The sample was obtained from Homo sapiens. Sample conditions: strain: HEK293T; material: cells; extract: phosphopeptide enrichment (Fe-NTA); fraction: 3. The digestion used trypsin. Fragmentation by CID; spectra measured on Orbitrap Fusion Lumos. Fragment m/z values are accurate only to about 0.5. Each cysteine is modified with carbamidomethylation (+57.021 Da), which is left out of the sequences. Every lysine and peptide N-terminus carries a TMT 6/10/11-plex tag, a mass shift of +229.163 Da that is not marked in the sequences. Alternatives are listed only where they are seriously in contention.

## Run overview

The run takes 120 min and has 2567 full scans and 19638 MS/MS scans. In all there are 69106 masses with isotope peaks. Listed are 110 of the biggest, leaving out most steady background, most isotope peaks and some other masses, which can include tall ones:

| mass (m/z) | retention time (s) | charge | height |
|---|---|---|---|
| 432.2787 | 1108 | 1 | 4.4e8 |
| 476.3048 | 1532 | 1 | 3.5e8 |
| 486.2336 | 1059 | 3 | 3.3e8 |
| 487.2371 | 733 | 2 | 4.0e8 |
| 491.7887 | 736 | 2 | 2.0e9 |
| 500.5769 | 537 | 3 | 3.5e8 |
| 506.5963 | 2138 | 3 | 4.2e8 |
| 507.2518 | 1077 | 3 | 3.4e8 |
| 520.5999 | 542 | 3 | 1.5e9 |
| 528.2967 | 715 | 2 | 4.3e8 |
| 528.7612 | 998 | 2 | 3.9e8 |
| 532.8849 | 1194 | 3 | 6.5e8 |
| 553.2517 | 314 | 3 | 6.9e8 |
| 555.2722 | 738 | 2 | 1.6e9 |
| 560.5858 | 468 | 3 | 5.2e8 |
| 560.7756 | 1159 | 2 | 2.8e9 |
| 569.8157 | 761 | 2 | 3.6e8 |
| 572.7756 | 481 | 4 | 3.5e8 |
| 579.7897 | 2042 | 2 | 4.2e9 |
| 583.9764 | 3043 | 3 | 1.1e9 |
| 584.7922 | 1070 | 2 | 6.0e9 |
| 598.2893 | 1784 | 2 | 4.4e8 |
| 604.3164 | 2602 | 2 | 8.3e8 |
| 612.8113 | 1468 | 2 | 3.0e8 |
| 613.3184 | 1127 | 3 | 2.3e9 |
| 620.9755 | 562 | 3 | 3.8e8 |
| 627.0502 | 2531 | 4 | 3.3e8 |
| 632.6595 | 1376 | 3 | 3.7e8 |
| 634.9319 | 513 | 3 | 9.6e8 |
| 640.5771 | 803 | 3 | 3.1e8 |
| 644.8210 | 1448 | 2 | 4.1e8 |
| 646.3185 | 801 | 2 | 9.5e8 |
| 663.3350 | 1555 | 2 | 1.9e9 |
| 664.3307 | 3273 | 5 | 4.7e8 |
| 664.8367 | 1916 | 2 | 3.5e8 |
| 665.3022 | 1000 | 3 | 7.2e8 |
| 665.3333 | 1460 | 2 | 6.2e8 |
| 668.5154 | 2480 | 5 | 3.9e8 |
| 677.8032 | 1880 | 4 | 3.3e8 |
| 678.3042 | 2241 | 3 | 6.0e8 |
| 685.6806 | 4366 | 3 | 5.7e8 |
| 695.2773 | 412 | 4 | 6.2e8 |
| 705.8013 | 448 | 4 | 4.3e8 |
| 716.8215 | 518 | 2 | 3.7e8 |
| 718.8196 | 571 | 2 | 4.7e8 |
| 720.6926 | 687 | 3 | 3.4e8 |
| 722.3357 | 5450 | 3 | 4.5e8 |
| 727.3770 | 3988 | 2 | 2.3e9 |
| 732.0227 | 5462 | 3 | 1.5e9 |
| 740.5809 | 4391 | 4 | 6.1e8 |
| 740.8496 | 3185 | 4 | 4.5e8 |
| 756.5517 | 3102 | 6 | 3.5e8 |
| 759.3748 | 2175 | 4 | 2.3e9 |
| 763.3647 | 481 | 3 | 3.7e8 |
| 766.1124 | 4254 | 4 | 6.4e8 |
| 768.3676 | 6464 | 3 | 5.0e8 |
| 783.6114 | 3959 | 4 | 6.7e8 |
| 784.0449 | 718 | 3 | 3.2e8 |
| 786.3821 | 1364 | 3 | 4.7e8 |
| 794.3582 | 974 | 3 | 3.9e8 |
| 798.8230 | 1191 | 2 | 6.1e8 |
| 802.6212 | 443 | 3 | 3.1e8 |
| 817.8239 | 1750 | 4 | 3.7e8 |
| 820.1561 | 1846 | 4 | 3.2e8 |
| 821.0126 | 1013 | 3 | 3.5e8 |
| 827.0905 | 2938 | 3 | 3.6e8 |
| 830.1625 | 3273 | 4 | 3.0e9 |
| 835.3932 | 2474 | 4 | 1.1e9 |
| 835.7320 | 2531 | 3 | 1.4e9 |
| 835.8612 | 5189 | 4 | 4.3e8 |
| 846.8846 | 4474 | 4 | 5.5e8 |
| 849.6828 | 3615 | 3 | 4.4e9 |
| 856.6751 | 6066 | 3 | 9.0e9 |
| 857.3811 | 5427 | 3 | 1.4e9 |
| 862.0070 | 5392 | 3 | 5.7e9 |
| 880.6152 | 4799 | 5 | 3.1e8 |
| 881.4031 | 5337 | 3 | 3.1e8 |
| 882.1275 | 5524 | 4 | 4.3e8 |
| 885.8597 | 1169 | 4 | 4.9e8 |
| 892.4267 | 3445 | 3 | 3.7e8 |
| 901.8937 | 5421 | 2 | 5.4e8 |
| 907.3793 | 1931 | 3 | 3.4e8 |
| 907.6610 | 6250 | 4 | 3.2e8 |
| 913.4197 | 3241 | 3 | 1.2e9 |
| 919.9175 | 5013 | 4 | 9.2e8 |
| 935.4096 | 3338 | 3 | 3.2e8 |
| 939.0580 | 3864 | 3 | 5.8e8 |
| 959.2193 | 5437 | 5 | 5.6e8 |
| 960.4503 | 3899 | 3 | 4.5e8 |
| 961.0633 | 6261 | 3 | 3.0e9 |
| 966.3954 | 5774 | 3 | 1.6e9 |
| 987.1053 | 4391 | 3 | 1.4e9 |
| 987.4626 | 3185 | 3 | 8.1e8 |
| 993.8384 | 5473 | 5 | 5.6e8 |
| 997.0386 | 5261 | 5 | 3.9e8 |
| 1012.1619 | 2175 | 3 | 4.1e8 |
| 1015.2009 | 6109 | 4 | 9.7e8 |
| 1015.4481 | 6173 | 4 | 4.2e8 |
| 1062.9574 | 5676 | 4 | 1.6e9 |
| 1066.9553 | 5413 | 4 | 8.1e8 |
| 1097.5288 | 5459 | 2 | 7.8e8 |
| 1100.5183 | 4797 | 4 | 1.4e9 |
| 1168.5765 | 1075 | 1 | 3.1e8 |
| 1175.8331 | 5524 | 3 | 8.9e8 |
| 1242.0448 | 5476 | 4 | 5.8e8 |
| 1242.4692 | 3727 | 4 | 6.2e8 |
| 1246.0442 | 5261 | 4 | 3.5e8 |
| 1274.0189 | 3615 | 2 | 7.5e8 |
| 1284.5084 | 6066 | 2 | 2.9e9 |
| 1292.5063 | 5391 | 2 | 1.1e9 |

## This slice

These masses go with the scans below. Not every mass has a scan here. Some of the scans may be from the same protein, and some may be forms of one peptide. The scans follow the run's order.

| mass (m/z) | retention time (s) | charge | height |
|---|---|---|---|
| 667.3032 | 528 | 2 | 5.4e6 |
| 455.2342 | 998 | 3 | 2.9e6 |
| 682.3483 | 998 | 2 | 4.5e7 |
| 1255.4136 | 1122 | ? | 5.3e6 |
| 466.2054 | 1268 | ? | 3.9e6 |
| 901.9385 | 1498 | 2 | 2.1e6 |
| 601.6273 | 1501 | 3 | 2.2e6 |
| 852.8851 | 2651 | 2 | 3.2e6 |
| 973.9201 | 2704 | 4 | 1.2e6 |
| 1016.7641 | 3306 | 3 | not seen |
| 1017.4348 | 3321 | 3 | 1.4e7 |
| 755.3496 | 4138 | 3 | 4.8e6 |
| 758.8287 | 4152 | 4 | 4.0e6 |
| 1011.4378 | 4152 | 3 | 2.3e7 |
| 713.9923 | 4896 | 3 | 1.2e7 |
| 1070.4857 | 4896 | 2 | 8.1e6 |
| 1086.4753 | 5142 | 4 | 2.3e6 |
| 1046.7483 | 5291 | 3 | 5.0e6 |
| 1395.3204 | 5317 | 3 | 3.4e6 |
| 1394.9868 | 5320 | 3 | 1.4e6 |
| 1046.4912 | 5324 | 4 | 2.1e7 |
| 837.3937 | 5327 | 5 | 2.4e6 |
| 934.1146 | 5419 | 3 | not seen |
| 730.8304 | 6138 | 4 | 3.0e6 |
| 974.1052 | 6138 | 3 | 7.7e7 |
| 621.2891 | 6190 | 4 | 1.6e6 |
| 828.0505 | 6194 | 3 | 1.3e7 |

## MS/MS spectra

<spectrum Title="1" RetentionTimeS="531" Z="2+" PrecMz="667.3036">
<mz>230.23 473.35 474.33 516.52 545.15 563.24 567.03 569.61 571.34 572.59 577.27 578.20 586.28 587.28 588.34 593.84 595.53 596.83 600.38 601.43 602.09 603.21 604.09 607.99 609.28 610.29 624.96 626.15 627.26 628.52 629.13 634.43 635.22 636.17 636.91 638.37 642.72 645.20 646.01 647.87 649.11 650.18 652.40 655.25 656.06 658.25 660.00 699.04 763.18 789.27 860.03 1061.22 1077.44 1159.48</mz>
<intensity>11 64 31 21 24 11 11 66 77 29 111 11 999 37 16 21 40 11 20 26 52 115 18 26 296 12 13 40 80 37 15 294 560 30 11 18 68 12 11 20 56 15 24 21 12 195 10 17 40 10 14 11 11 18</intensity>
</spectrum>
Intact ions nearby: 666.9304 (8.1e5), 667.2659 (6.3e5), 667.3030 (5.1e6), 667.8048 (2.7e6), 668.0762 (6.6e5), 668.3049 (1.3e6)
Interpretation: SSS(ph)M(ox)AAGLER
Assignment confidence: 45%
Alternatives: S(ph)SSM(ox)AAGLER, probability 25%; SS(ph)SM(ox)AAGLER, probability 20%
The peaks do not settle the modification site.
From: BAR/IMD domain-containing adapter protein 2 (BAIAP2, Q9UQB8)
Interpreted peaks for the leading candidate: [(473.35, "b(3)-98"), (545.15, "y(5)"), (571.34, "b(3)"), (658.25, "p-18(2+)")]

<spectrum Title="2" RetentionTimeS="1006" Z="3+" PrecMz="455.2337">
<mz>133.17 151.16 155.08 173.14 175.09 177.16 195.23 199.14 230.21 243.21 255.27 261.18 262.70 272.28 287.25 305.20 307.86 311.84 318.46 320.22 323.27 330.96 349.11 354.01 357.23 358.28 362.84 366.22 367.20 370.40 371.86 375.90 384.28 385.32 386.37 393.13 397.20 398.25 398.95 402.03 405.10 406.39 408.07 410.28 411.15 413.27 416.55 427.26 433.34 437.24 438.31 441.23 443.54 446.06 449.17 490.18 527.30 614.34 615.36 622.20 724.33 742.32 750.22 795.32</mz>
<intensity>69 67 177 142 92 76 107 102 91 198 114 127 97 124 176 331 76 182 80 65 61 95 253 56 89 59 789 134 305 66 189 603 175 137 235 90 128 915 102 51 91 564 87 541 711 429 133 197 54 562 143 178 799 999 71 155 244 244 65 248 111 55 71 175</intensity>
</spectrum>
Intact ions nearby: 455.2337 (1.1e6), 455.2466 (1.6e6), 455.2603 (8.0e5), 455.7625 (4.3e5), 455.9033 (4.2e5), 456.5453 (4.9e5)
Interpretation: S(ph)PQQSAALPR
Assignment confidence: 99%
From: Condensin-2 complex subunit H2 (NCAPH2, Q6IBW4)
Interpreted peaks: [(175.09, "y(1)"), (272.28, "y(2)"), (307.86, "y(6)(2+)"), (367.20, "y(3)-18"), (370.40, "b(5)-98(2+)"), (371.86, "y(7)(2+)"), (397.20, "b(1)"), (410.28, "b(5)-18(2+)"), (441.23, "b(7)-98(2+)"), (490.18, "b(7)(2+)"), (527.30, "y(5)"), (614.34, "y(6)"), (615.36, "y(6) M+1"), (622.20, "b(3)"), (742.32, "y(7)"), (750.22, "b(4)")]

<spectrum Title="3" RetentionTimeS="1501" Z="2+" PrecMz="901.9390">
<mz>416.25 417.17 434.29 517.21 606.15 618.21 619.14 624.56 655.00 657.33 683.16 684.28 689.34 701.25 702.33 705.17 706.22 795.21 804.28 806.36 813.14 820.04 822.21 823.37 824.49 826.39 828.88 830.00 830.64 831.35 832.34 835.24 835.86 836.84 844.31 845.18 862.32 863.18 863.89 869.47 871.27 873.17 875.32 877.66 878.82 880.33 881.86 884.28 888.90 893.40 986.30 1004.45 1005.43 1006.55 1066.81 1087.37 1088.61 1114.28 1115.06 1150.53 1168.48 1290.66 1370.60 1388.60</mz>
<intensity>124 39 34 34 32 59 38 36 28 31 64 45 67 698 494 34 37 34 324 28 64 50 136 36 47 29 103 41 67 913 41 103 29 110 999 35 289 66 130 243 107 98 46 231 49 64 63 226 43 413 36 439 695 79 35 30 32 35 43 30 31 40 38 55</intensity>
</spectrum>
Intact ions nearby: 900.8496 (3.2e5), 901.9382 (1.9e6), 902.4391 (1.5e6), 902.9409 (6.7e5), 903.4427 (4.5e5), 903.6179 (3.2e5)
Interpretation: ADTTT(ph)PTTSAITASR
Assignment confidence: 55%
Alternatives: ADTT(ph)TPTTSAITASR, probability 40%
The peaks do not settle the modification site.
From: Bromodomain-containing protein 3 (BRD3, Q15059)
Interpreted peaks for the leading candidate: [(416.25, "b(2)"), (434.29, "y(4)"), (517.21, "b(3)"), (701.25, "b(5)-98"), (806.36, "y(8)"), (893.40, "p-18(2+)"), (1004.45, "y(10)"), (1370.60, "y(13)-17")]

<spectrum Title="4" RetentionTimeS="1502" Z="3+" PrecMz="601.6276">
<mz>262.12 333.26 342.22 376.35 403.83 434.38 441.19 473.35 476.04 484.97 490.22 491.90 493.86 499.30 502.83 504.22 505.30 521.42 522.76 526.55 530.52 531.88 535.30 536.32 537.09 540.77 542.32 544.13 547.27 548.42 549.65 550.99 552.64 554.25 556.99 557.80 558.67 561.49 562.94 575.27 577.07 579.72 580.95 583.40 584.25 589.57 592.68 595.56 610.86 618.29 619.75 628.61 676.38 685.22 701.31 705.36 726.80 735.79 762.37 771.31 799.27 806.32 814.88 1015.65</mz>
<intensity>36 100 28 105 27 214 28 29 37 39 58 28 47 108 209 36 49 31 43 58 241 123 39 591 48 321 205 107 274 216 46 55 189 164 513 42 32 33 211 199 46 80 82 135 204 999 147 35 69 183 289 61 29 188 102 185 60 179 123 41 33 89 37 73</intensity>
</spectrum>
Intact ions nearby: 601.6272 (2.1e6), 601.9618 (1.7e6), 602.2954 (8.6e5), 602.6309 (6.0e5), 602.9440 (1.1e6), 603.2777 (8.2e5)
Interpretation: ADTTT(ph)PTTSAITASR
Assignment confidence: 50%
Alternatives: ADTT(ph)TPTTSAITASR, probability 30%; ADT(ph)TTPTTSAITASR, probability 20%
The peaks do not settle the modification site.
From: Bromodomain-containing protein 3 (BRD3, Q15059)
Interpreted peaks for the leading candidate: [(262.12, "y(2)"), (333.26, "y(3)"), (403.83, "y(8)(2+)"), (490.22, "b(7)-18(2+)"), (499.30, "b(7)(2+) or b(3)-18"), (502.83, "y(10)(2+)"), (540.77, "b(8)-18(2+)"), (544.13, "b(9)-98(2+) or y(11)-98(2+)"), (547.27, "y(5)"), (579.72, "b(10)-98(2+)"), (584.25, "b(9)-18(2+) or y(11)-18(2+)"), (618.29, "y(6) or b(4)"), (619.75, "b(10)-18(2+)"), (676.38, "b(11)-18(2+)"), (685.22, "b(11)(2+) or y(13)-18(2+)"), (701.31, "b(5)-98"), (705.36, "y(7)"), (726.80, "b(12)-18(2+)"), (735.79, "b(12)(2+)"), (762.37, "b(13)-18(2+)"), (799.27, "b(5)"), (806.32, "y(8)"), (814.88, "b(14)(2+)")]

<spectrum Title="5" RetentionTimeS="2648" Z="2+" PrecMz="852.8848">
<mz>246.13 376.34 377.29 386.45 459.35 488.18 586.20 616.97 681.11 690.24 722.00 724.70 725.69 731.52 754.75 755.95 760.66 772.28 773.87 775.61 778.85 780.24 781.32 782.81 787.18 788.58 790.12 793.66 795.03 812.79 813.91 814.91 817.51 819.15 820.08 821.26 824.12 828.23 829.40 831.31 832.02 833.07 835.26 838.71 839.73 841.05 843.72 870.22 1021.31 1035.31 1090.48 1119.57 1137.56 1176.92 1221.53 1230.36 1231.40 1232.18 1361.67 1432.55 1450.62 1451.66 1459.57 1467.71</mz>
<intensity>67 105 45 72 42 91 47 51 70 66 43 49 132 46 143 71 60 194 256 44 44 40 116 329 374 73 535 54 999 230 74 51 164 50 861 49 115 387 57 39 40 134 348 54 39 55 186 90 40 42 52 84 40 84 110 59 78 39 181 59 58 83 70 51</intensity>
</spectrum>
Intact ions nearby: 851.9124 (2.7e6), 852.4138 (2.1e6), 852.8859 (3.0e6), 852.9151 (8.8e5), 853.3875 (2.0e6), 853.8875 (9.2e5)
Interpretation: RMS(ph)ADMSEIEAR
Assignment confidence: 75%
Alternatives: RMSADMS(ph)EIEAR, probability 25%
The peaks do not settle the modification site.
From: Mitogen-activated protein kinase kinase kinase 7 (MAP3K7, O43318)
Interpreted peaks for the leading candidate: [(246.13, "y(2)"), (488.18, "y(4)"), (586.20, "b(3)-98"), (772.28, "b(5)-98"), (835.26, "y(7)"), (843.72, "p-18(2+)"), (870.22, "b(5)"), (1021.31, "y(9)"), (1090.48, "y(10)-98"), (1119.57, "b(8)-98"), (1221.53, "y(11)-98"), (1361.67, "b(10)-98"), (1432.55, "b(11)-98"), (1459.57, "b(10)")]

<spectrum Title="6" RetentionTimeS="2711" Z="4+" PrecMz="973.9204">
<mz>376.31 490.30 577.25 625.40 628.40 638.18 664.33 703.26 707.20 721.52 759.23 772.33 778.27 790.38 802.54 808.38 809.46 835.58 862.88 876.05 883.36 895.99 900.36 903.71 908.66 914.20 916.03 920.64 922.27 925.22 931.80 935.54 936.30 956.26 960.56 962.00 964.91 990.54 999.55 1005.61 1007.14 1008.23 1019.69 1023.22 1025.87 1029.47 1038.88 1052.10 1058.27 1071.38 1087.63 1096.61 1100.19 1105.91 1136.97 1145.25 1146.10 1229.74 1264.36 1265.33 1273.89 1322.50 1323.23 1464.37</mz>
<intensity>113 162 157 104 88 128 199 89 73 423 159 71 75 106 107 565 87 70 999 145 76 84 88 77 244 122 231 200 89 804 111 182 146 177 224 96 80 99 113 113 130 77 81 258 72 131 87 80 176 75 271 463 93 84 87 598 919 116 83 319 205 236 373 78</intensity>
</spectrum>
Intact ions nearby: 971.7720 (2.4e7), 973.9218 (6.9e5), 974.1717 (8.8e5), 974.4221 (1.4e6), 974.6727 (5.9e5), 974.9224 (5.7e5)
Interpretation: AGSSASS(ph)PPSAS(ph)SS(ph)PHPSAAVPAADPADSASGSSNK
Assignment confidence: 15%
Alternatives: AGSSASS(ph)PPSASS(ph)S(ph)PHPSAAVPAADPADSASGSSNK, probability 15%; AGS(ph)SASSPPSAS(ph)SS(ph)PHPSAAVPAADPADSASGSSNK, probability 5%; AGS(ph)SASSPPSASS(ph)S(ph)PHPSAAVPAADPADSASGSSNK, probability 5%; something unlisted, probability 60%
The peaks do not settle the modification site.
From: Terminal nucleotidyltransferase 4B (TENT4B, Q8NDF8), if the peptide is right
Interpreted peaks for the leading candidate: [(376.31, "y(1)"), (490.30, "y(2)"), (577.25, "y(3)"), (625.40, "y(11)(2+)"), (664.33, "y(4)"), (703.26, "y(5)-18"), (721.52, "y(5)"), (778.27, "y(23)-98(3+)"), (790.38, "y(6)-18"), (802.54, "y(15)(2+)"), (808.38, "y(6)"), (809.46, "y(6) M+1"), (862.88, "y(25)-98(3+)"), (1096.61, "b(21)-98(2+)"), (1145.25, "b(21)(2+) or b(22)-98(2+)"), (1229.74, "b(23)(2+)"), (1265.33, "b(24)(2+)"), (1322.50, "b(25)(2+) or b(26)-98(2+)"), (1464.37, "b(28)(2+)")]

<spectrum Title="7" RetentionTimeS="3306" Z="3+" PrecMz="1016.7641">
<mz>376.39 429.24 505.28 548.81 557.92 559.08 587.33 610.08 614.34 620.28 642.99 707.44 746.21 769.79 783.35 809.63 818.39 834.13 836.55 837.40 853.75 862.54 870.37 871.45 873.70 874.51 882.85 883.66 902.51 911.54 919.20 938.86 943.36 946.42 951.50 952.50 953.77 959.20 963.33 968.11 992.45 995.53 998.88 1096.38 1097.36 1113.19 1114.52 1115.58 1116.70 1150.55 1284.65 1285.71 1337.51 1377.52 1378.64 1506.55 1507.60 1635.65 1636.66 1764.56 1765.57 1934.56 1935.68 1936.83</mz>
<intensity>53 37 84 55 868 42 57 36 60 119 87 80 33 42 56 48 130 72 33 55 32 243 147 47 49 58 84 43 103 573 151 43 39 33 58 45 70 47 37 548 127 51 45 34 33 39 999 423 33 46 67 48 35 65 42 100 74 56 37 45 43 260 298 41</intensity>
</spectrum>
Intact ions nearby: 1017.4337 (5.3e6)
Interpretation: QASASYDS(ph)EEEEEGLPM(ox)SYDEK
Assignment confidence: 95%
From: Bromodomain-containing protein 3 (BRD3, Q15059)
Interpreted peaks: [(376.39, "y(1)"), (429.24, "b(2)"), (505.28, "y(2)"), (557.92, "y(7)(2+)"), (587.33, "b(4)"), (614.34, "y(8)(2+)"), (620.28, "y(3)"), (642.99, "y(9)(2+)"), (707.44, "y(10)(2+)"), (783.35, "y(4)"), (818.39, "b(12)(2+)"), (836.55, "y(12)(2+)"), (837.40, "b(6)"), (862.54, "b(14)-98(2+)"), (870.37, "y(5)"), (871.45, "y(5) M+1"), (882.85, "b(13)(2+)"), (902.51, "b(14)-18(2+)"), (911.54, "b(14)(2+)"), (919.20, "b(15)-98(2+)"), (968.11, "b(15)(2+)"), (1114.52, "y(7)"), (1115.58, "y(7) M+1"), (1150.55, "b(9)-98"), (1284.65, "y(9)"), (1285.71, "y(9) M+1"), (1377.52, "b(10)"), (1378.64, "b(10) M+1"), (1506.55, "b(11)"), (1507.60, "b(11) M+1"), (1635.65, "b(12)"), (1636.66, "b(12) M+1"), (1764.56, "b(13)"), (1765.57, "b(13) M+1"), (1934.56, "b(15)"), (1935.68, "b(15) M+1")]

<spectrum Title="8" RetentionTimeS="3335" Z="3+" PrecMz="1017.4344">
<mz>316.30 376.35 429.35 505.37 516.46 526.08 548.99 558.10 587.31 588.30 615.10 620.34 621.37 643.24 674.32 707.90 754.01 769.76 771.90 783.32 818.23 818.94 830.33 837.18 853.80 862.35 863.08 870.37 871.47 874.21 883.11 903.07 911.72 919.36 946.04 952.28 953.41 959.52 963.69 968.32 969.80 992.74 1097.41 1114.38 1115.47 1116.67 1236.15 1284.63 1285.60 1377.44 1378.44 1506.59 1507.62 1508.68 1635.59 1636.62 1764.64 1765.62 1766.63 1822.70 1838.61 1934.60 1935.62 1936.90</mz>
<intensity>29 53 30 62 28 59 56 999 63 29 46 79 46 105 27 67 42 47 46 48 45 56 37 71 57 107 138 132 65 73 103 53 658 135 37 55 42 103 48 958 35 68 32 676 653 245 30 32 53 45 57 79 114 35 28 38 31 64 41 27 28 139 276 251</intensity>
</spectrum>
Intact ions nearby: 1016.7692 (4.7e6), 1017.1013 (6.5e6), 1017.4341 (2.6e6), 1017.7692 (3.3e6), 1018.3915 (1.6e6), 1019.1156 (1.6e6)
Interpretation: QASASYDS(ph)EEEEEGLPM(ox)SYDEK at M+2
Assignment confidence: 95%
From: Bromodomain-containing protein 3 (BRD3, Q15059)
Interpreted peaks: [(376.35, "y(1)"), (429.35, "b(2)"), (505.37, "y(2)"), (558.10, "y(7)(2+)"), (587.31, "b(4)"), (588.30, "b(4) M+1"), (620.34, "y(3)"), (643.24, "y(9)(2+)"), (674.32, "b(5)"), (771.90, "y(11)(2+)"), (783.32, "y(4)"), (818.23, "b(12)(2+)"), (837.18, "b(6)"), (862.35, "b(14)-98(2+)"), (870.37, "y(5)"), (871.47, "y(5) M+1"), (883.11, "b(13)(2+)"), (911.72, "b(14)(2+)"), (919.36, "b(15)-98(2+)"), (952.28, "b(7)"), (953.41, "b(7) M+1"), (968.32, "b(15)(2+)"), (1114.38, "y(7)"), (1284.63, "y(9)"), (1377.44, "b(10)"), (1506.59, "b(11)"), (1635.59, "b(12)"), (1764.64, "b(13)"), (1934.60, "b(15)")]

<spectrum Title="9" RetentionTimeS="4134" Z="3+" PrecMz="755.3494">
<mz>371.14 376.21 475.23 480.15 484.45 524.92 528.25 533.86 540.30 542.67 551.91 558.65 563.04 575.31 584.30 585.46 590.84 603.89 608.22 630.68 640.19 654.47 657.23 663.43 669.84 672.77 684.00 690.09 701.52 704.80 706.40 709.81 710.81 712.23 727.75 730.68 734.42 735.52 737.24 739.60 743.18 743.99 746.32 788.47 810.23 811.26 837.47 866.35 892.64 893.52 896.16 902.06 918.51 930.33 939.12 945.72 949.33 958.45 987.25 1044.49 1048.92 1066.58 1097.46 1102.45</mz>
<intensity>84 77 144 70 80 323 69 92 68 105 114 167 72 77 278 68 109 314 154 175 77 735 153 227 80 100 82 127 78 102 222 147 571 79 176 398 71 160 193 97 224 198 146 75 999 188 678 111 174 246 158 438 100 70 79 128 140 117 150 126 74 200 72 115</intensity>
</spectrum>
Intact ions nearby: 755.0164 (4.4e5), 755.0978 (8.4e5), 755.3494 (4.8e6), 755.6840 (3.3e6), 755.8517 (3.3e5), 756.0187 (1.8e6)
Interpretation: S(ph)IQDLTVTGTEPGQVS(ph)SR
Assignment confidence: 40%
Alternatives: S(ph)IQDLTVTGTEPGQVSS(ph)R, probability 40%; SIQDLT(ph)VTGTEPGQVSS(ph)R, probability 5%; something unlisted, probability 15%
The peaks do not settle the modification site.
From: Mitogen-activated protein kinase kinase kinase 7 (MAP3K7, O43318), if the peptide is right
Interpreted peaks for the leading candidate: [(528.25, "y(4)"), (603.89, "b(9)-18(2+)"), (654.47, "b(10)-18(2+)"), (663.43, "b(10)(2+)"), (712.23, "y(7)-98"), (727.75, "b(11)(2+) or b(12)-98(2+)"), (810.23, "y(7)"), (811.26, "y(7) M+1"), (866.35, "b(5)"), (918.51, "b(15)(2+)"), (1066.58, "b(7)"), (1097.46, "y(10)")]

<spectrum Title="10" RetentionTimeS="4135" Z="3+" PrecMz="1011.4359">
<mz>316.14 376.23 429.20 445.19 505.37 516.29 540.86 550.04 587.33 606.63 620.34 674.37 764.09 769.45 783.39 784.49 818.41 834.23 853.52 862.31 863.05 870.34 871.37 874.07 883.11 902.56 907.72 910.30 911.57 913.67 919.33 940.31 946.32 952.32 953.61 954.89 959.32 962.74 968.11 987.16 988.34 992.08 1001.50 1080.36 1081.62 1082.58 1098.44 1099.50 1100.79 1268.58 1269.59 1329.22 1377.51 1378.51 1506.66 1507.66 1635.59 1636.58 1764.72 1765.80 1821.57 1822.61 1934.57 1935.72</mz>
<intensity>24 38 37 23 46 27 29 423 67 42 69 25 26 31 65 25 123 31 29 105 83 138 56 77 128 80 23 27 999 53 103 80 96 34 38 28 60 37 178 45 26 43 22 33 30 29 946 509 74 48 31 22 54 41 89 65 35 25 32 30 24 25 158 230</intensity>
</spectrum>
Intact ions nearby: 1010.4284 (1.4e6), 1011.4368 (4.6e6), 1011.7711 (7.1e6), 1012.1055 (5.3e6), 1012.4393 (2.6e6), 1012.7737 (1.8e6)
Relative to scan 7, this peptide measures about 15.98 Da lighter. Shared peaks include that scan's b(14)(2+), b(15), b(15)(2+), y(1), y(2), y(3), y(4) and y(5). Moved by the same mass, divided by the ion's charge: scan 7's y(7)(2+) to 550.04, y(9) to 1268.58.
Interpretation: QASASYDS(ph)EEEEEGLPMSYDEK
Assignment confidence: 95%
From: Bromodomain-containing protein 3 (BRD3, Q15059)
Interpreted peaks: [(376.23, "y(1)"), (429.20, "b(2)"), (505.37, "y(2)"), (516.29, "b(3)"), (550.04, "y(7)(2+)"), (587.33, "b(4)"), (620.34, "y(3)"), (674.37, "b(5)"), (764.09, "y(11)(2+)"), (769.45, "b(12)-98(2+)"), (783.39, "y(4)"), (784.49, "y(4) M+1"), (818.41, "b(12)(2+)"), (862.31, "b(14)-98(2+)"), (870.34, "y(5)"), (871.37, "y(5) M+1"), (883.11, "b(13)(2+)"), (902.56, "b(14)-18(2+)"), (911.57, "b(14)(2+)"), (919.33, "b(15)-98(2+)"), (952.32, "b(7)"), (968.11, "b(15)(2+)"), (992.08, "y(15)-98(2+)"), (1001.50, "y(6)"), (1098.44, "y(7) or y(16)(2+)"), (1268.58, "y(9)"), (1269.59, "y(9) M+1"), (1377.51, "b(10)"), (1378.51, "b(10) M+1"), (1506.66, "b(11)"), (1507.66, "b(11) M+1"), (1635.59, "b(12)"), (1636.58, "b(12) M+1"), (1764.72, "b(13)"), (1765.80, "b(13) M+1"), (1821.57, "b(14)"), (1822.61, "b(14) M+1"), (1934.57, "b(15)"), (1935.72, "b(15) M+1")]

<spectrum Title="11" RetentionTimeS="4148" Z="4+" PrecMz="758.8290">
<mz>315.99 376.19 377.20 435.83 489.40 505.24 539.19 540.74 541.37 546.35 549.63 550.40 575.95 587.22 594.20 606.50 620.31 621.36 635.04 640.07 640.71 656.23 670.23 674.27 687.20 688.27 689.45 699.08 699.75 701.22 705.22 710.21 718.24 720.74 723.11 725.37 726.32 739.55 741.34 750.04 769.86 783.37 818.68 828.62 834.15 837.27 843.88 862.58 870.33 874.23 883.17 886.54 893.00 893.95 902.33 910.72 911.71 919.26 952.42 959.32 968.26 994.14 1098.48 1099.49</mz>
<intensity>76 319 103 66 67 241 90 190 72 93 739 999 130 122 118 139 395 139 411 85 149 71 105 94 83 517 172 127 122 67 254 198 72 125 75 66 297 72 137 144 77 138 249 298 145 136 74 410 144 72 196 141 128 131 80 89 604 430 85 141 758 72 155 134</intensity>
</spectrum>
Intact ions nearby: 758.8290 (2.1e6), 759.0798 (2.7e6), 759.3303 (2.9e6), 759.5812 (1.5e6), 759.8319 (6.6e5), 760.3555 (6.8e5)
Same neutral mass as scan 10, in a different charge state and at about the same time. The peaks in common include scan 10's b(14)(2+), b(15)(2+), y(1), y(2), y(3), y(4), y(5) and y(7)(2+).
Interpretation: QASASYDS(ph)EEEEEGLPMSYDEK
Assignment confidence: 95%
From: Bromodomain-containing protein 3 (BRD3, Q15059)
Interpreted peaks: [(376.19, "y(1)"), (377.20, "y(1) M+1"), (435.83, "y(5)(2+)"), (505.24, "y(2)"), (549.63, "y(7)(2+)"), (587.22, "b(4)"), (606.50, "y(8)(2+)"), (620.31, "y(3)"), (621.36, "y(3) M+1"), (635.04, "y(9)(2+)"), (656.23, "b(5)-18"), (674.27, "b(5)"), (705.22, "b(11)-98(2+)"), (783.37, "y(4)"), (828.62, "y(12)(2+)"), (837.27, "b(6)"), (862.58, "b(14)-98(2+)"), (870.33, "y(5)"), (893.00, "y(13)(2+)"), (902.33, "b(14)-18(2+)"), (911.71, "b(14)(2+)"), (919.26, "b(15)-98(2+)"), (952.42, "b(7)"), (968.26, "b(15)(2+)"), (1098.48, "y(7)"), (1099.49, "y(7) M+1")]

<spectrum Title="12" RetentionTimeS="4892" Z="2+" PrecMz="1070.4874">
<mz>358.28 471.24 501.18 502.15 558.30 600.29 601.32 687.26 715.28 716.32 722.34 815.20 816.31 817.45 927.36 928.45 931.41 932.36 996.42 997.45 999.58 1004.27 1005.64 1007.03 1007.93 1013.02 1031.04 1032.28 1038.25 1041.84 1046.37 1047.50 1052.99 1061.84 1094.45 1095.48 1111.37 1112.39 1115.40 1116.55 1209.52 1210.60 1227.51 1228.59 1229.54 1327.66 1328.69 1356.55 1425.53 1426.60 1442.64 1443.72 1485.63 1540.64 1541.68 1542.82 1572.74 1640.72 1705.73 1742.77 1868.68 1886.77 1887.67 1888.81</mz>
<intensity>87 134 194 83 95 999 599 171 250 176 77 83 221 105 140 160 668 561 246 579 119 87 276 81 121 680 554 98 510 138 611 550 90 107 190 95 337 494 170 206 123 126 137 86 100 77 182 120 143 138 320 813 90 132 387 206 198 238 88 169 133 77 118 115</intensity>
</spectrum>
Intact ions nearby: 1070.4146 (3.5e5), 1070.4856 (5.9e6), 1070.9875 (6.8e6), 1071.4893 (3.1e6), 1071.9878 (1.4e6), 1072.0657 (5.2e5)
Interpretation: AGLSEEDDS(ph)LVDVYYR
Assignment confidence: 99%
From: Protein RRP5 homolog (PDCD11, Q14690)
Interpreted peaks: [(358.28, "b(2)"), (471.24, "b(3)"), (501.18, "y(3)"), (502.15, "y(3) M+1"), (558.30, "b(4)"), (600.29, "y(4)"), (687.26, "b(5)"), (715.28, "y(5)"), (722.34, "b(12)-98(2+)"), (816.31, "b(6)"), (817.45, "b(6) M+1"), (927.36, "y(7)"), (931.41, "b(7)"), (996.42, "y(8)-98"), (1046.37, "b(8)"), (1094.45, "y(8)"), (1095.48, "y(8) M+1"), (1111.37, "y(9)-98"), (1115.40, "b(9)-98"), (1209.52, "y(9)"), (1327.66, "b(11)-98"), (1425.53, "b(11)"), (1426.60, "b(11) M+1"), (1442.64, "b(12)-98"), (1540.64, "b(12)"), (1541.68, "b(13)-98"), (1542.82, "b(13)-98 M+1")]

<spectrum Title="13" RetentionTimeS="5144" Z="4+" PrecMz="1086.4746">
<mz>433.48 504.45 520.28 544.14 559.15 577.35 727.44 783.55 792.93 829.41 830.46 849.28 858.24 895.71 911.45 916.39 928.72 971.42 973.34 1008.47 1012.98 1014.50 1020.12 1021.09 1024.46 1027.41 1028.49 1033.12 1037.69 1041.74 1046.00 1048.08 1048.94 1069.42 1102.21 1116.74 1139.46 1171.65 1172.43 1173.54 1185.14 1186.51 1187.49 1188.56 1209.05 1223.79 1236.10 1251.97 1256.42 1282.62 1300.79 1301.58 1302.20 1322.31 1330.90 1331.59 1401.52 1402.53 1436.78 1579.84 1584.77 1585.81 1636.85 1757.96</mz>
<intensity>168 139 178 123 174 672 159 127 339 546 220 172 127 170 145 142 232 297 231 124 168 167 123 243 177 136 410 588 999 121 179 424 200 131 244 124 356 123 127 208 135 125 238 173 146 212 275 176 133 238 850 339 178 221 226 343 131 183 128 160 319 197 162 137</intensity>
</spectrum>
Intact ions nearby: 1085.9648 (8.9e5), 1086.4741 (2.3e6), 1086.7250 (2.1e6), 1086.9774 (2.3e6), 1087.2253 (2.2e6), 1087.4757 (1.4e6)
Interpretation: IEEQELSENTS(ph)LPAEEANGS(ph)LS(ph)EEEANGPELGSGK
Assignment confidence: 50%
Alternatives: IEEQELSENT(ph)SLPAEEANGS(ph)LS(ph)EEEANGPELGSGK, probability 15%; IEEQELS(ph)ENTSLPAEEANGS(ph)LS(ph)EEEANGPELGSGK, probability 5%; something unlisted, probability 30%
The peaks do not settle the modification site.
From: Telomerase Cajal body protein 1 (WRAP53, Q9BUR4), if the peptide is right
Interpreted peaks for the leading candidate: [(520.28, "y(3)"), (559.15, "y(4)-18"), (577.35, "y(4)"), (858.24, "b(5)"), (916.39, "y(7)"), (971.42, "b(6)"), (973.34, "y(8)"), (1041.74, "b(17)-98(2+)"), (1069.42, "y(9)-18 or y(19)-98(2+)"), (1173.54, "y(20)-18(2+)"), (1187.49, "b(8)"), (1188.56, "b(8) M+1"), (1282.62, "y(22)(2+)"), (1330.90, "y(23)(2+)"), (1402.53, "b(10)"), (1579.84, "b(26)-98(2+)"), (1584.77, "b(12)-98"), (1585.81, "b(12)-98 M+1"), (1636.85, "b(27)-98(2+)")]

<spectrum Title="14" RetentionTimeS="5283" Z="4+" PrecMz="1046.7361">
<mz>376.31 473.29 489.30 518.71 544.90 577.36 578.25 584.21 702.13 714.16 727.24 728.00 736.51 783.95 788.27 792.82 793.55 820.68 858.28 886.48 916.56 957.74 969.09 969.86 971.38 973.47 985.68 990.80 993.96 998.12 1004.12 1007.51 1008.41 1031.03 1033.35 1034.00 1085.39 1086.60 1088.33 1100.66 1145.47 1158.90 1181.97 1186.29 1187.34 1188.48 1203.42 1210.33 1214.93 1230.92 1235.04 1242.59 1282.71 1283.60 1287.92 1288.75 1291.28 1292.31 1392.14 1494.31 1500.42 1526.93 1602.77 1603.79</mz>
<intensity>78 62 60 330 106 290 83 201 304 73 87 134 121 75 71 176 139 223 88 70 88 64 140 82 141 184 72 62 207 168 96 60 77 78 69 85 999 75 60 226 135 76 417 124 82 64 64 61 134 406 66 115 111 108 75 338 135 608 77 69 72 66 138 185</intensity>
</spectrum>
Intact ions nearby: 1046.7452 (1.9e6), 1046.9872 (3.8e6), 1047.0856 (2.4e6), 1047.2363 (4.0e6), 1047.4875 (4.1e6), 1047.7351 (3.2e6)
Interpretation: IEEQELSENTSLPAEEANGS(ph)LSEEEAN(deam)GPELGSGK
Assignment confidence: 60%
Alternatives: IEEQELSENTSLPAEEAN(deam)GS(ph)LSEEEANGPELGSGK, probability 20%; IEEQELSEN(deam)TSLPAEEANGS(ph)LSEEEANGPELGSGK, probability 10%; something unlisted, probability 10%
From: Telomerase Cajal body protein 1 (WRAP53, Q9BUR4)
Interpreted peaks for the leading candidate: [(376.31, "y(1)"), (544.90, "y(9)(2+)"), (577.36, "y(4)"), (578.25, "y(4) M+1"), (702.13, "b(10)(2+)"), (858.28, "b(5)"), (916.56, "y(7)"), (971.38, "b(6)"), (973.47, "y(8)"), (993.96, "y(18)-98(2+)"), (1034.00, "y(18)-18(2+)"), (1242.59, "y(23)-98(2+)"), (1282.71, "y(23)-18(2+)"), (1288.75, "y(11)"), (1602.77, "b(12)")]

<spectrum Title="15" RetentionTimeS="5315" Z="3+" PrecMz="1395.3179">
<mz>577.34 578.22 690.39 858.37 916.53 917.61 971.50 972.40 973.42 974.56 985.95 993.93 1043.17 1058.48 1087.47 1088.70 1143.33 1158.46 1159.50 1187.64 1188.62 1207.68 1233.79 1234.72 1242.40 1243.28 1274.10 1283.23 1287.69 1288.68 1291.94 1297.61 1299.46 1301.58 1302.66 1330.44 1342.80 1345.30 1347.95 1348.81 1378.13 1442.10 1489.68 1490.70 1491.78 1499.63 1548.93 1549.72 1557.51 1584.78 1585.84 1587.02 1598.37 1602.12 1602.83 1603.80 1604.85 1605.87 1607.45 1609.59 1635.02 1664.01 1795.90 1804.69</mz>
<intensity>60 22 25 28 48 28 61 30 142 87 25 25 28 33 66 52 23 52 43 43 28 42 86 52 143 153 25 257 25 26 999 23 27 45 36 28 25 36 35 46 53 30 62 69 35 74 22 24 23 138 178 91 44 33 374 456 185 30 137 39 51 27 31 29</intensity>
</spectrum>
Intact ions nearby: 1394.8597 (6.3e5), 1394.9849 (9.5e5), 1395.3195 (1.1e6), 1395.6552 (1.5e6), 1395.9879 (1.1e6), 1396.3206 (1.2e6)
Interpretation: IEEQELSENTSLPAEEANGSLS(ph)EEEAN(deam)GPELGSGK
Assignment confidence: 75%
Alternatives: IEEQELSENTSLPAEEAN(deam)GSLS(ph)EEEANGPELGSGK, probability 10%
From: Telomerase Cajal body protein 1 (WRAP53, Q9BUR4)
Interpreted peaks for the leading candidate: [(577.34, "y(4)"), (578.22, "y(4) M+1"), (690.39, "y(5)"), (858.37, "b(5)"), (916.53, "y(7)"), (917.61, "y(7) M+1"), (971.50, "b(6)"), (972.40, "b(6) M+1"), (973.42, "y(8)"), (974.56, "y(8) M+1"), (985.95, "y(17)(2+)"), (993.93, "y(18)-98(2+)"), (1043.17, "y(18)(2+)"), (1058.48, "b(7)"), (1158.46, "y(21)-98(2+)"), (1187.64, "b(8)"), (1188.62, "b(8) M+1"), (1207.68, "y(21)(2+)"), (1243.28, "y(22)(2+)"), (1288.68, "y(11)"), (1291.94, "y(23)(2+)"), (1301.58, "b(9)"), (1302.66, "b(9) M+1"), (1342.80, "y(25)-98(2+)"), (1442.10, "y(26)(2+)"), (1489.68, "b(11)"), (1584.78, "b(12)-18"), (1585.84, "b(28)-98(2+) or b(12)-17"), (1602.83, "b(12)"), (1603.80, "b(12) M+1"), (1607.45, "y(29)(2+)")]

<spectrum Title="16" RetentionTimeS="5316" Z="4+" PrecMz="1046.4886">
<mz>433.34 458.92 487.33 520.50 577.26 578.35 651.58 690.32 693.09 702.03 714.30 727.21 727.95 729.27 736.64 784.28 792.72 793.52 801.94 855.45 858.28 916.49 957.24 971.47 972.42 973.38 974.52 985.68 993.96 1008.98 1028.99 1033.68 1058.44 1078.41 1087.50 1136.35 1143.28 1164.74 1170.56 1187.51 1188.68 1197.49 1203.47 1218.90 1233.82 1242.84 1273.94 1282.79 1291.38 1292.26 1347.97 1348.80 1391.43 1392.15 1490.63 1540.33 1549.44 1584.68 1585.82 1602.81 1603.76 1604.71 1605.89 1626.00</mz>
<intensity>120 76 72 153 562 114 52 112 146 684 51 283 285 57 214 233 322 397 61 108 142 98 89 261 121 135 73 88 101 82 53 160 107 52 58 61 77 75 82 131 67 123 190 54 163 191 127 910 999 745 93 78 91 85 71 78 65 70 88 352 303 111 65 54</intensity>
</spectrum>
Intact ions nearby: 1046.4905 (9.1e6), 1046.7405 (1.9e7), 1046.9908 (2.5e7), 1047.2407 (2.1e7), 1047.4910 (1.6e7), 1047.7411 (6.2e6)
Interpretation: IEEQELSENTSLPAEEANGS(ph)LSEEEANGPELGSGK
Assignment confidence: 50%
Alternatives: IEEQELSENTSLPAEEANGSLS(ph)EEEANGPELGSGK, probability 45%
The peaks do not settle the modification site.
From: Telomerase Cajal body protein 1 (WRAP53, Q9BUR4)
Interpreted peaks for the leading candidate: [(433.34, "y(2)"), (458.92, "y(7)(2+)"), (487.33, "y(8)(2+)"), (520.50, "y(3)"), (577.26, "y(4)"), (578.35, "y(4) M+1"), (690.32, "y(5)"), (702.03, "b(10)(2+)"), (729.27, "b(4)"), (801.94, "b(12)(2+)"), (858.28, "b(5)"), (916.49, "y(7)"), (971.47, "b(6)"), (972.42, "b(6) M+1"), (973.38, "y(8)"), (974.52, "y(8) M+1"), (985.68, "y(17)(2+)"), (1028.99, "y(19)-98(2+)"), (1058.44, "b(7)"), (1078.41, "y(19)(2+)"), (1087.50, "y(9)"), (1136.35, "b(19)(2+)"), (1170.56, "b(20)-98(2+) or b(8)-17"), (1187.51, "b(8)"), (1188.68, "b(8) M+1"), (1242.84, "y(22)(2+)"), (1291.38, "y(23)(2+)"), (1347.97, "y(24)(2+)"), (1391.43, "y(25)(2+)"), (1584.68, "b(12)-18"), (1602.81, "b(12)"), (1603.76, "b(12) M+1")]

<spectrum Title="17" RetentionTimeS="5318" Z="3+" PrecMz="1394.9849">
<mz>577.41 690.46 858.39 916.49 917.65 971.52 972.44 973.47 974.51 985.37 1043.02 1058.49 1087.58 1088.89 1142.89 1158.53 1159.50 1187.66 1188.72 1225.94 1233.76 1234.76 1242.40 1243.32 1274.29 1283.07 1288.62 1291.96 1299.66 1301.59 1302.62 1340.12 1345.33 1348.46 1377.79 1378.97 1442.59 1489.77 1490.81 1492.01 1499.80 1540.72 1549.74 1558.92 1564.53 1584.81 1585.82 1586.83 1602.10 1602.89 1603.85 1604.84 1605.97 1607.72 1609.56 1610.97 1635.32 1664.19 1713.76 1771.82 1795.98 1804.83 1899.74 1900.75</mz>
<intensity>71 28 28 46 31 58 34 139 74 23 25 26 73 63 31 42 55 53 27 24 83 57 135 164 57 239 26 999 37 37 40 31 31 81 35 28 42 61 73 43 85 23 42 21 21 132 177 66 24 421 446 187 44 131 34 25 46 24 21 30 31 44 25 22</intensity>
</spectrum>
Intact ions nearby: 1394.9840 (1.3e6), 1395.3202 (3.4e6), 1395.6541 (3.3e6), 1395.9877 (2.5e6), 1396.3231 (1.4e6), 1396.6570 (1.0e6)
Interpretation: IEEQELSENTSLPAEEANGS(ph)LSEEEANGPELGSGK
Assignment confidence: 45%
Alternatives: IEEQELSENTSLPAEEANGSLS(ph)EEEANGPELGSGK, probability 45%
The peaks do not settle the modification site.
From: Telomerase Cajal body protein 1 (WRAP53, Q9BUR4)
Interpreted peaks for the leading candidate: [(577.41, "y(4)"), (690.46, "y(5)"), (858.39, "b(5)"), (916.49, "y(7)"), (917.65, "y(7) M+1"), (971.52, "b(6)"), (972.44, "b(6) M+1"), (973.47, "y(8)"), (974.51, "y(8) M+1"), (1058.49, "b(7)"), (1087.58, "y(9)"), (1187.66, "b(8)"), (1188.72, "b(8) M+1"), (1233.76, "y(22)-18(2+)"), (1242.40, "y(23)-98(2+) or y(22)(2+)"), (1301.59, "b(9)"), (1489.77, "b(11)"), (1499.80, "b(26)-98(2+)"), (1584.81, "b(12)-18"), (1585.82, "b(12)-17"), (1586.83, "b(12)-17 M+1"), (1602.89, "b(12)"), (1603.85, "b(12) M+1")]

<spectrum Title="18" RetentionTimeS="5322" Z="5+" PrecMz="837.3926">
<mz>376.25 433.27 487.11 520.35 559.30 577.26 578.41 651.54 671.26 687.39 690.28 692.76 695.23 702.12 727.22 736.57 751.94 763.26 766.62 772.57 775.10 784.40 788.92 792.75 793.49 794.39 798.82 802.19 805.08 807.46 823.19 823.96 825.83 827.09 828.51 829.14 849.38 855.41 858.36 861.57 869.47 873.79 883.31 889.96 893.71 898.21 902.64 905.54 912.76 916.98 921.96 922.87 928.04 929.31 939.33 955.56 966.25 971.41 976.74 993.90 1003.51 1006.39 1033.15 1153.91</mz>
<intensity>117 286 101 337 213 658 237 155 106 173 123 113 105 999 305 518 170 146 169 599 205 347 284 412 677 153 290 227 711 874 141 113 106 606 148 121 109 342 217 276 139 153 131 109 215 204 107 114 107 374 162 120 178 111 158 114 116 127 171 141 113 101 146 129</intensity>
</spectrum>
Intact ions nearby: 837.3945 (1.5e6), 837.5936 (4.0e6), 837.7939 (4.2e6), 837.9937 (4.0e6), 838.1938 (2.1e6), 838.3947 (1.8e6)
Interpretation: IEEQELS(ph)ENTSLPAEEANGSLSEEEANGPELGSGK
Assignment confidence: 35%
Alternatives: IEEQELSENTS(ph)LPAEEANGSLSEEEANGPELGSGK, probability 20%; IEEQELSENT(ph)SLPAEEANGSLSEEEANGPELGSGK, probability 15%; IEEQELSENTSLPAEEANGS(ph)LSEEEANGPELGSGK, probability 10%; something unlisted, probability 20%
The peaks do not settle the modification site.
From: Telomerase Cajal body protein 1 (WRAP53, Q9BUR4), if the peptide is right
Interpreted peaks for the leading candidate: [(376.25, "y(1)"), (433.27, "y(2)"), (520.35, "y(3)"), (559.30, "y(4)-18"), (577.26, "y(4)"), (578.41, "y(4) M+1"), (690.28, "y(5)"), (858.36, "b(5)"), (916.98, "y(16)(2+)"), (955.56, "y(8)-18"), (971.41, "b(6)")]

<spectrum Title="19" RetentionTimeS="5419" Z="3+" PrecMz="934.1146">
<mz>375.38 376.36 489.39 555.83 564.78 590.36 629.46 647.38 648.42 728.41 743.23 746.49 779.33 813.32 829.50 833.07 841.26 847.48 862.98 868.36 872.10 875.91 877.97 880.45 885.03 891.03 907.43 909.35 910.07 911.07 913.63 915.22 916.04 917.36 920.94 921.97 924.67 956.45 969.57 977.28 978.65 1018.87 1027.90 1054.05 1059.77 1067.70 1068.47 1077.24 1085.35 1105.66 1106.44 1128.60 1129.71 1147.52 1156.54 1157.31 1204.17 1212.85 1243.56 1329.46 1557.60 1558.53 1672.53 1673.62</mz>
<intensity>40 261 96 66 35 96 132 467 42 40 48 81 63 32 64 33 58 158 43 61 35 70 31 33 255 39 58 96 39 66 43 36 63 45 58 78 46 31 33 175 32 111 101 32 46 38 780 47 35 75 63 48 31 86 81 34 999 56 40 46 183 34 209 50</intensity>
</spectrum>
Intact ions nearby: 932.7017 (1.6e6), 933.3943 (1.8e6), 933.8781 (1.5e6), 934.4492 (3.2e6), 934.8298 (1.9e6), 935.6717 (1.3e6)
Interpretation: DS(ph)ETVDEDEEVDPALTVGTIK
Assignment confidence: 65%
Alternatives: DSET(ph)VDEDEEVDPALTVGTIK, probability 30%
The peaks do not settle the modification site.
From: Protein RRP5 homolog (PDCD11, Q14690)
Interpreted peaks for the leading candidate: [(376.36, "y(1)"), (489.39, "y(2)"), (590.36, "y(3)"), (629.46, "y(4)-18"), (647.38, "y(4)"), (648.42, "y(4) M+1"), (746.49, "y(5)"), (779.33, "b(11)(2+)"), (813.32, "a(5)"), (829.50, "y(6)-18"), (841.26, "b(5)"), (847.48, "y(6)"), (872.10, "b(14)-98(2+)"), (885.03, "b(13)(2+)"), (920.94, "b(14)(2+)"), (956.45, "b(6)"), (977.28, "b(15)(2+)"), (1018.87, "b(16)-18(2+)"), (1027.90, "b(16)(2+)"), (1068.47, "b(17)-18(2+)"), (1085.35, "b(7)"), (1128.60, "y(9)"), (1129.71, "y(9) M+1"), (1147.52, "b(19)-18(2+)"), (1156.54, "b(19)(2+)"), (1204.17, "b(20)-18(2+)"), (1329.46, "b(9)"), (1557.60, "b(11)"), (1558.53, "b(11) M+1"), (1672.53, "b(12)"), (1673.62, "b(12) M+1")]

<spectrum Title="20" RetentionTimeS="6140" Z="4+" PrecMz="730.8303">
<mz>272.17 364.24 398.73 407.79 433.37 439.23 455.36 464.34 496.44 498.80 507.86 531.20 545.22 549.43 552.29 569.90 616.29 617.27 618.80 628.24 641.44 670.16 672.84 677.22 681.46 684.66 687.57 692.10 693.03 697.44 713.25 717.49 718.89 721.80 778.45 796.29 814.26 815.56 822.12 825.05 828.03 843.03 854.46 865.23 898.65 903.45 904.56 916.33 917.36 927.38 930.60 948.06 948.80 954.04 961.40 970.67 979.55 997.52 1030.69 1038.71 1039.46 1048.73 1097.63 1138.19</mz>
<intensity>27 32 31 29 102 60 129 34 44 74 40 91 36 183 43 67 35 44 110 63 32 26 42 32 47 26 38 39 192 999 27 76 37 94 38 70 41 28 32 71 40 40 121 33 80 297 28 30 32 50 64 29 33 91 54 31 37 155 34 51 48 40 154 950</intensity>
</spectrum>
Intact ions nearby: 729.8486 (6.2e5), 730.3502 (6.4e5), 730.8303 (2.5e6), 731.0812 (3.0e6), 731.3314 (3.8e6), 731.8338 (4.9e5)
Interpretation: EGDPVSLSTPLETEFGS(ph)PSELS(ph)PR
Assignment confidence: 98%
From: Telomerase Cajal body protein 1 (WRAP53, Q9BUR4)
Interpreted peaks: [(272.17, "y(2)"), (433.37, "y(7)(2+)"), (439.23, "y(3)"), (531.20, "b(3)"), (552.29, "y(4)"), (569.90, "y(10)-98(2+)"), (618.80, "y(10)(2+)"), (628.24, "b(4)"), (814.26, "b(6)"), (854.46, "y(15)-98(2+)"), (865.23, "y(7)"), (903.45, "y(15)(2+)"), (927.38, "b(7)"), (954.04, "y(16)(2+)"), (979.55, "b(17)-98(2+)"), (997.52, "y(17)(2+)"), (1097.63, "y(19)(2+)")]

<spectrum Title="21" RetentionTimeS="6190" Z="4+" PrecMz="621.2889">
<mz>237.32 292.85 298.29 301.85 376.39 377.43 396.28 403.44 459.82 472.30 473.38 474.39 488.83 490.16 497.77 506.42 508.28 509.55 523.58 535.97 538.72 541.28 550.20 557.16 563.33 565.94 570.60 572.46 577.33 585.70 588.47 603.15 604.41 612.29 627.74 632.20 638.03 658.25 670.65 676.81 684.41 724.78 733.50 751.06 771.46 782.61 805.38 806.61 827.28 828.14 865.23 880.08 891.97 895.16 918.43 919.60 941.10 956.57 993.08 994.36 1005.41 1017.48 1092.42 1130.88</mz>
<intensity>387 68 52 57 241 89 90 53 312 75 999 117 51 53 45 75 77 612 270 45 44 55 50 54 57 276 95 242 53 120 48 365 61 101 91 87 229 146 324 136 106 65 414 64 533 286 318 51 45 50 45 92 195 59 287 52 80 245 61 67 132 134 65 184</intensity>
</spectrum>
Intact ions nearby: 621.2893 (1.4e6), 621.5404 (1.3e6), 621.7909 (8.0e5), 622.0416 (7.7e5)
Interpretation: LEDAFIVIS(ph)DS(ph)DGEEPK
Assignment confidence: 99%
From: BRCA1-A complex subunit RAP80 (UIMC1, Q96RL1)
Interpreted peaks: [(237.32, "y(2)(2+)"), (301.85, "y(3)(2+)"), (376.39, "y(1)"), (377.43, "y(1) M+1"), (459.82, "b(6)(2+)"), (472.30, "b(2)"), (473.38, "y(2)"), (474.39, "y(2) M+1"), (509.55, "b(7)(2+)"), (565.94, "b(8)(2+)"), (627.74, "y(9)-98(2+)"), (658.25, "b(4)"), (676.81, "y(9)(2+)"), (684.41, "y(10)-98(2+)"), (733.50, "y(10)(2+)"), (782.61, "y(11)(2+)"), (805.38, "b(5)"), (827.28, "b(13)-98(2+)"), (891.97, "b(14)-98(2+)"), (918.43, "b(6)"), (919.60, "b(6) M+1"), (941.10, "b(14)(2+)"), (956.57, "b(15)-98(2+)"), (1005.41, "b(15)(2+) or b(16)-98(2+)"), (1017.48, "b(7)")]

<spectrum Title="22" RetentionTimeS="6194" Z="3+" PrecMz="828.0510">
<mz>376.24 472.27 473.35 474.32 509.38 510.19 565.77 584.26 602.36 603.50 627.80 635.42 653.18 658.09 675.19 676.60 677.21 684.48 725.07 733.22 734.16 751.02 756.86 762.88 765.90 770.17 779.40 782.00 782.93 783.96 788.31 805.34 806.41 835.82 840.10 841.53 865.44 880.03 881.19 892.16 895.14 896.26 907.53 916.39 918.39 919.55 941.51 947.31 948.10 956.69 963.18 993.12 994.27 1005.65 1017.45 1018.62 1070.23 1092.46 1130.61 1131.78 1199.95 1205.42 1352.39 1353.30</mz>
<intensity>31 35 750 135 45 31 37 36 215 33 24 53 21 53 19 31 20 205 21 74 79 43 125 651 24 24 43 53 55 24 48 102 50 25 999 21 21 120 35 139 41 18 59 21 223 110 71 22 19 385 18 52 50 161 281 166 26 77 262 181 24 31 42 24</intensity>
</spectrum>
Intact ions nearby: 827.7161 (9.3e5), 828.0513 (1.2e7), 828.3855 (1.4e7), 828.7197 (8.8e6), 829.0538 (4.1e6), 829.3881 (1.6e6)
The same neutral mass as scan 21, at another charge and at about the same time. Recurring here: scan 21's b(6), b(7), b(8)(2+), y(1), y(2), y(9)(2+), y(10)(2+) and y(11)(2+).
Interpretation: LEDAFIVIS(ph)DS(ph)DGEEPK
Assignment confidence: 99%
From: BRCA1-A complex subunit RAP80 (UIMC1, Q96RL1)
Interpreted peaks: [(376.24, "y(1)"), (472.27, "b(2)"), (473.35, "y(2)"), (474.32, "y(2) M+1"), (565.77, "b(8)(2+)"), (602.36, "y(3)"), (603.50, "y(3) M+1"), (627.80, "y(9)-98(2+)"), (676.60, "y(9)(2+)"), (684.48, "y(10)-98(2+)"), (733.22, "y(10)(2+)"), (782.93, "y(11)(2+)"), (788.31, "y(5)"), (805.34, "b(5)"), (806.41, "b(5) M+1"), (892.16, "b(14)-98(2+)"), (918.39, "b(6)"), (919.55, "b(6) M+1"), (956.69, "b(15)-98(2+)"), (1005.65, "b(15)(2+) or y(15)(2+)"), (1017.45, "b(7)"), (1018.62, "b(7) M+1"), (1130.61, "b(8)"), (1131.78, "b(8) M+1"), (1352.39, "y(9)"), (1353.30, "y(9) M+1")]

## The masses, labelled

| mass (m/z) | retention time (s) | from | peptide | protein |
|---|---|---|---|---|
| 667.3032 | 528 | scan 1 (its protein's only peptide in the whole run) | SSS(ph)M(ox)AAGLER (site uncertain) | BAIAP2 (rests on one peptide) |
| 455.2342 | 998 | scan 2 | S(ph)PQQSAALPR | NCAPH2 |
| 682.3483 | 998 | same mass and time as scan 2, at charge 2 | S(ph)PQQSAALPR | NCAPH2 |
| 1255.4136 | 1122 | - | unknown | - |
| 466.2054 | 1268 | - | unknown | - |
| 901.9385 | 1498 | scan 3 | ADTTT(ph)PTTSAITASR (site uncertain) | BRD3 |
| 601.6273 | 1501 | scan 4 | ADTTT(ph)PTTSAITASR (site uncertain) | BRD3 |
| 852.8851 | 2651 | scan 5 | RMS(ph)ADMSEIEAR (site uncertain) | MAP3K7 |
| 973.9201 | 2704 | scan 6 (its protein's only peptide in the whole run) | AGSSASS(ph)PPSAS(ph)SS(ph)PHPSAAVPAADPADSASGSSNK (only a guess) | TENT4B, if the peptide is right (rests on one peptide) |
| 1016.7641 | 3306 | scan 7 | QASASYDS(ph)EEEEEGLPM(ox)SYDEK | BRD3 |
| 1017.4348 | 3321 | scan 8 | QASASYDS(ph)EEEEEGLPM(ox)SYDEK at M+2 | BRD3 |
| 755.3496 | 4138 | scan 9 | S(ph)IQDLTVTGTEPGQVS(ph)SR (only a guess) | MAP3K7, if the peptide is right |
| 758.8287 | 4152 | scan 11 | QASASYDS(ph)EEEEEGLPMSYDEK | BRD3 |
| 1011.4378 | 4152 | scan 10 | QASASYDS(ph)EEEEEGLPMSYDEK | BRD3 |
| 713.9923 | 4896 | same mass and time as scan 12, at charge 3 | AGLSEEDDS(ph)LVDVYYR | PDCD11 |
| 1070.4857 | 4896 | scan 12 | AGLSEEDDS(ph)LVDVYYR | PDCD11 |
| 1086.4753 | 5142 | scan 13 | IEEQELSENTS(ph)LPAEEANGS(ph)LS(ph)EEEANGPELGSGK (uncertain) | WRAP53, if the peptide is right |
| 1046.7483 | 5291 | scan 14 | IEEQELSENTSLPAEEANGS(ph)LSEEEAN(deam)GPELGSGK (uncertain) | WRAP53 |
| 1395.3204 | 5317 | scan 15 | IEEQELSENTSLPAEEANGSLS(ph)EEEAN(deam)GPELGSGK (uncertain) | WRAP53 |
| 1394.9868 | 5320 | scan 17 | IEEQELSENTSLPAEEANGS(ph)LSEEEANGPELGSGK (site uncertain) | WRAP53 |
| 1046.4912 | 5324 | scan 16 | IEEQELSENTSLPAEEANGS(ph)LSEEEANGPELGSGK (site uncertain) | WRAP53 |
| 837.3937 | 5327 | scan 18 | IEEQELS(ph)ENTSLPAEEANGSLSEEEANGPELGSGK (only a guess) | WRAP53, if the peptide is right |
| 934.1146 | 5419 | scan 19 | DS(ph)ETVDEDEEVDPALTVGTIK (site uncertain) | PDCD11 |
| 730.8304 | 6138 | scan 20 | EGDPVSLSTPLETEFGS(ph)PSELS(ph)PR | WRAP53 |
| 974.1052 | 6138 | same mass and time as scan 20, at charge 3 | EGDPVSLSTPLETEFGS(ph)PSELS(ph)PR | WRAP53 |
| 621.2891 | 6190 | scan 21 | LEDAFIVIS(ph)DS(ph)DGEEPK | UIMC1 |
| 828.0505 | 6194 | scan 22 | LEDAFIVIS(ph)DS(ph)DGEEPK | UIMC1 |

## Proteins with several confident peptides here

- Scans 3, 4, 7, 8, 10 and 11: 2 peptides of Bromodomain-containing protein 3 (BRD3, Q15059). These scans cover residues 246-260 and 556-577 of its 726 residues.
- Scans 12 and 19: 2 peptides of Protein RRP5 homolog (PDCD11, Q14690). These scans cover residues 1009-1029 and 1490-1505 of its 1871 residues.
- Scans 14, 15, 16, 17 and 20: 2 peptides of Telomerase Cajal body protein 1 (WRAP53, Q9BUR4). These scans cover residues 69-127 of its 548 residues. Scans 13 and 18 may belong here too.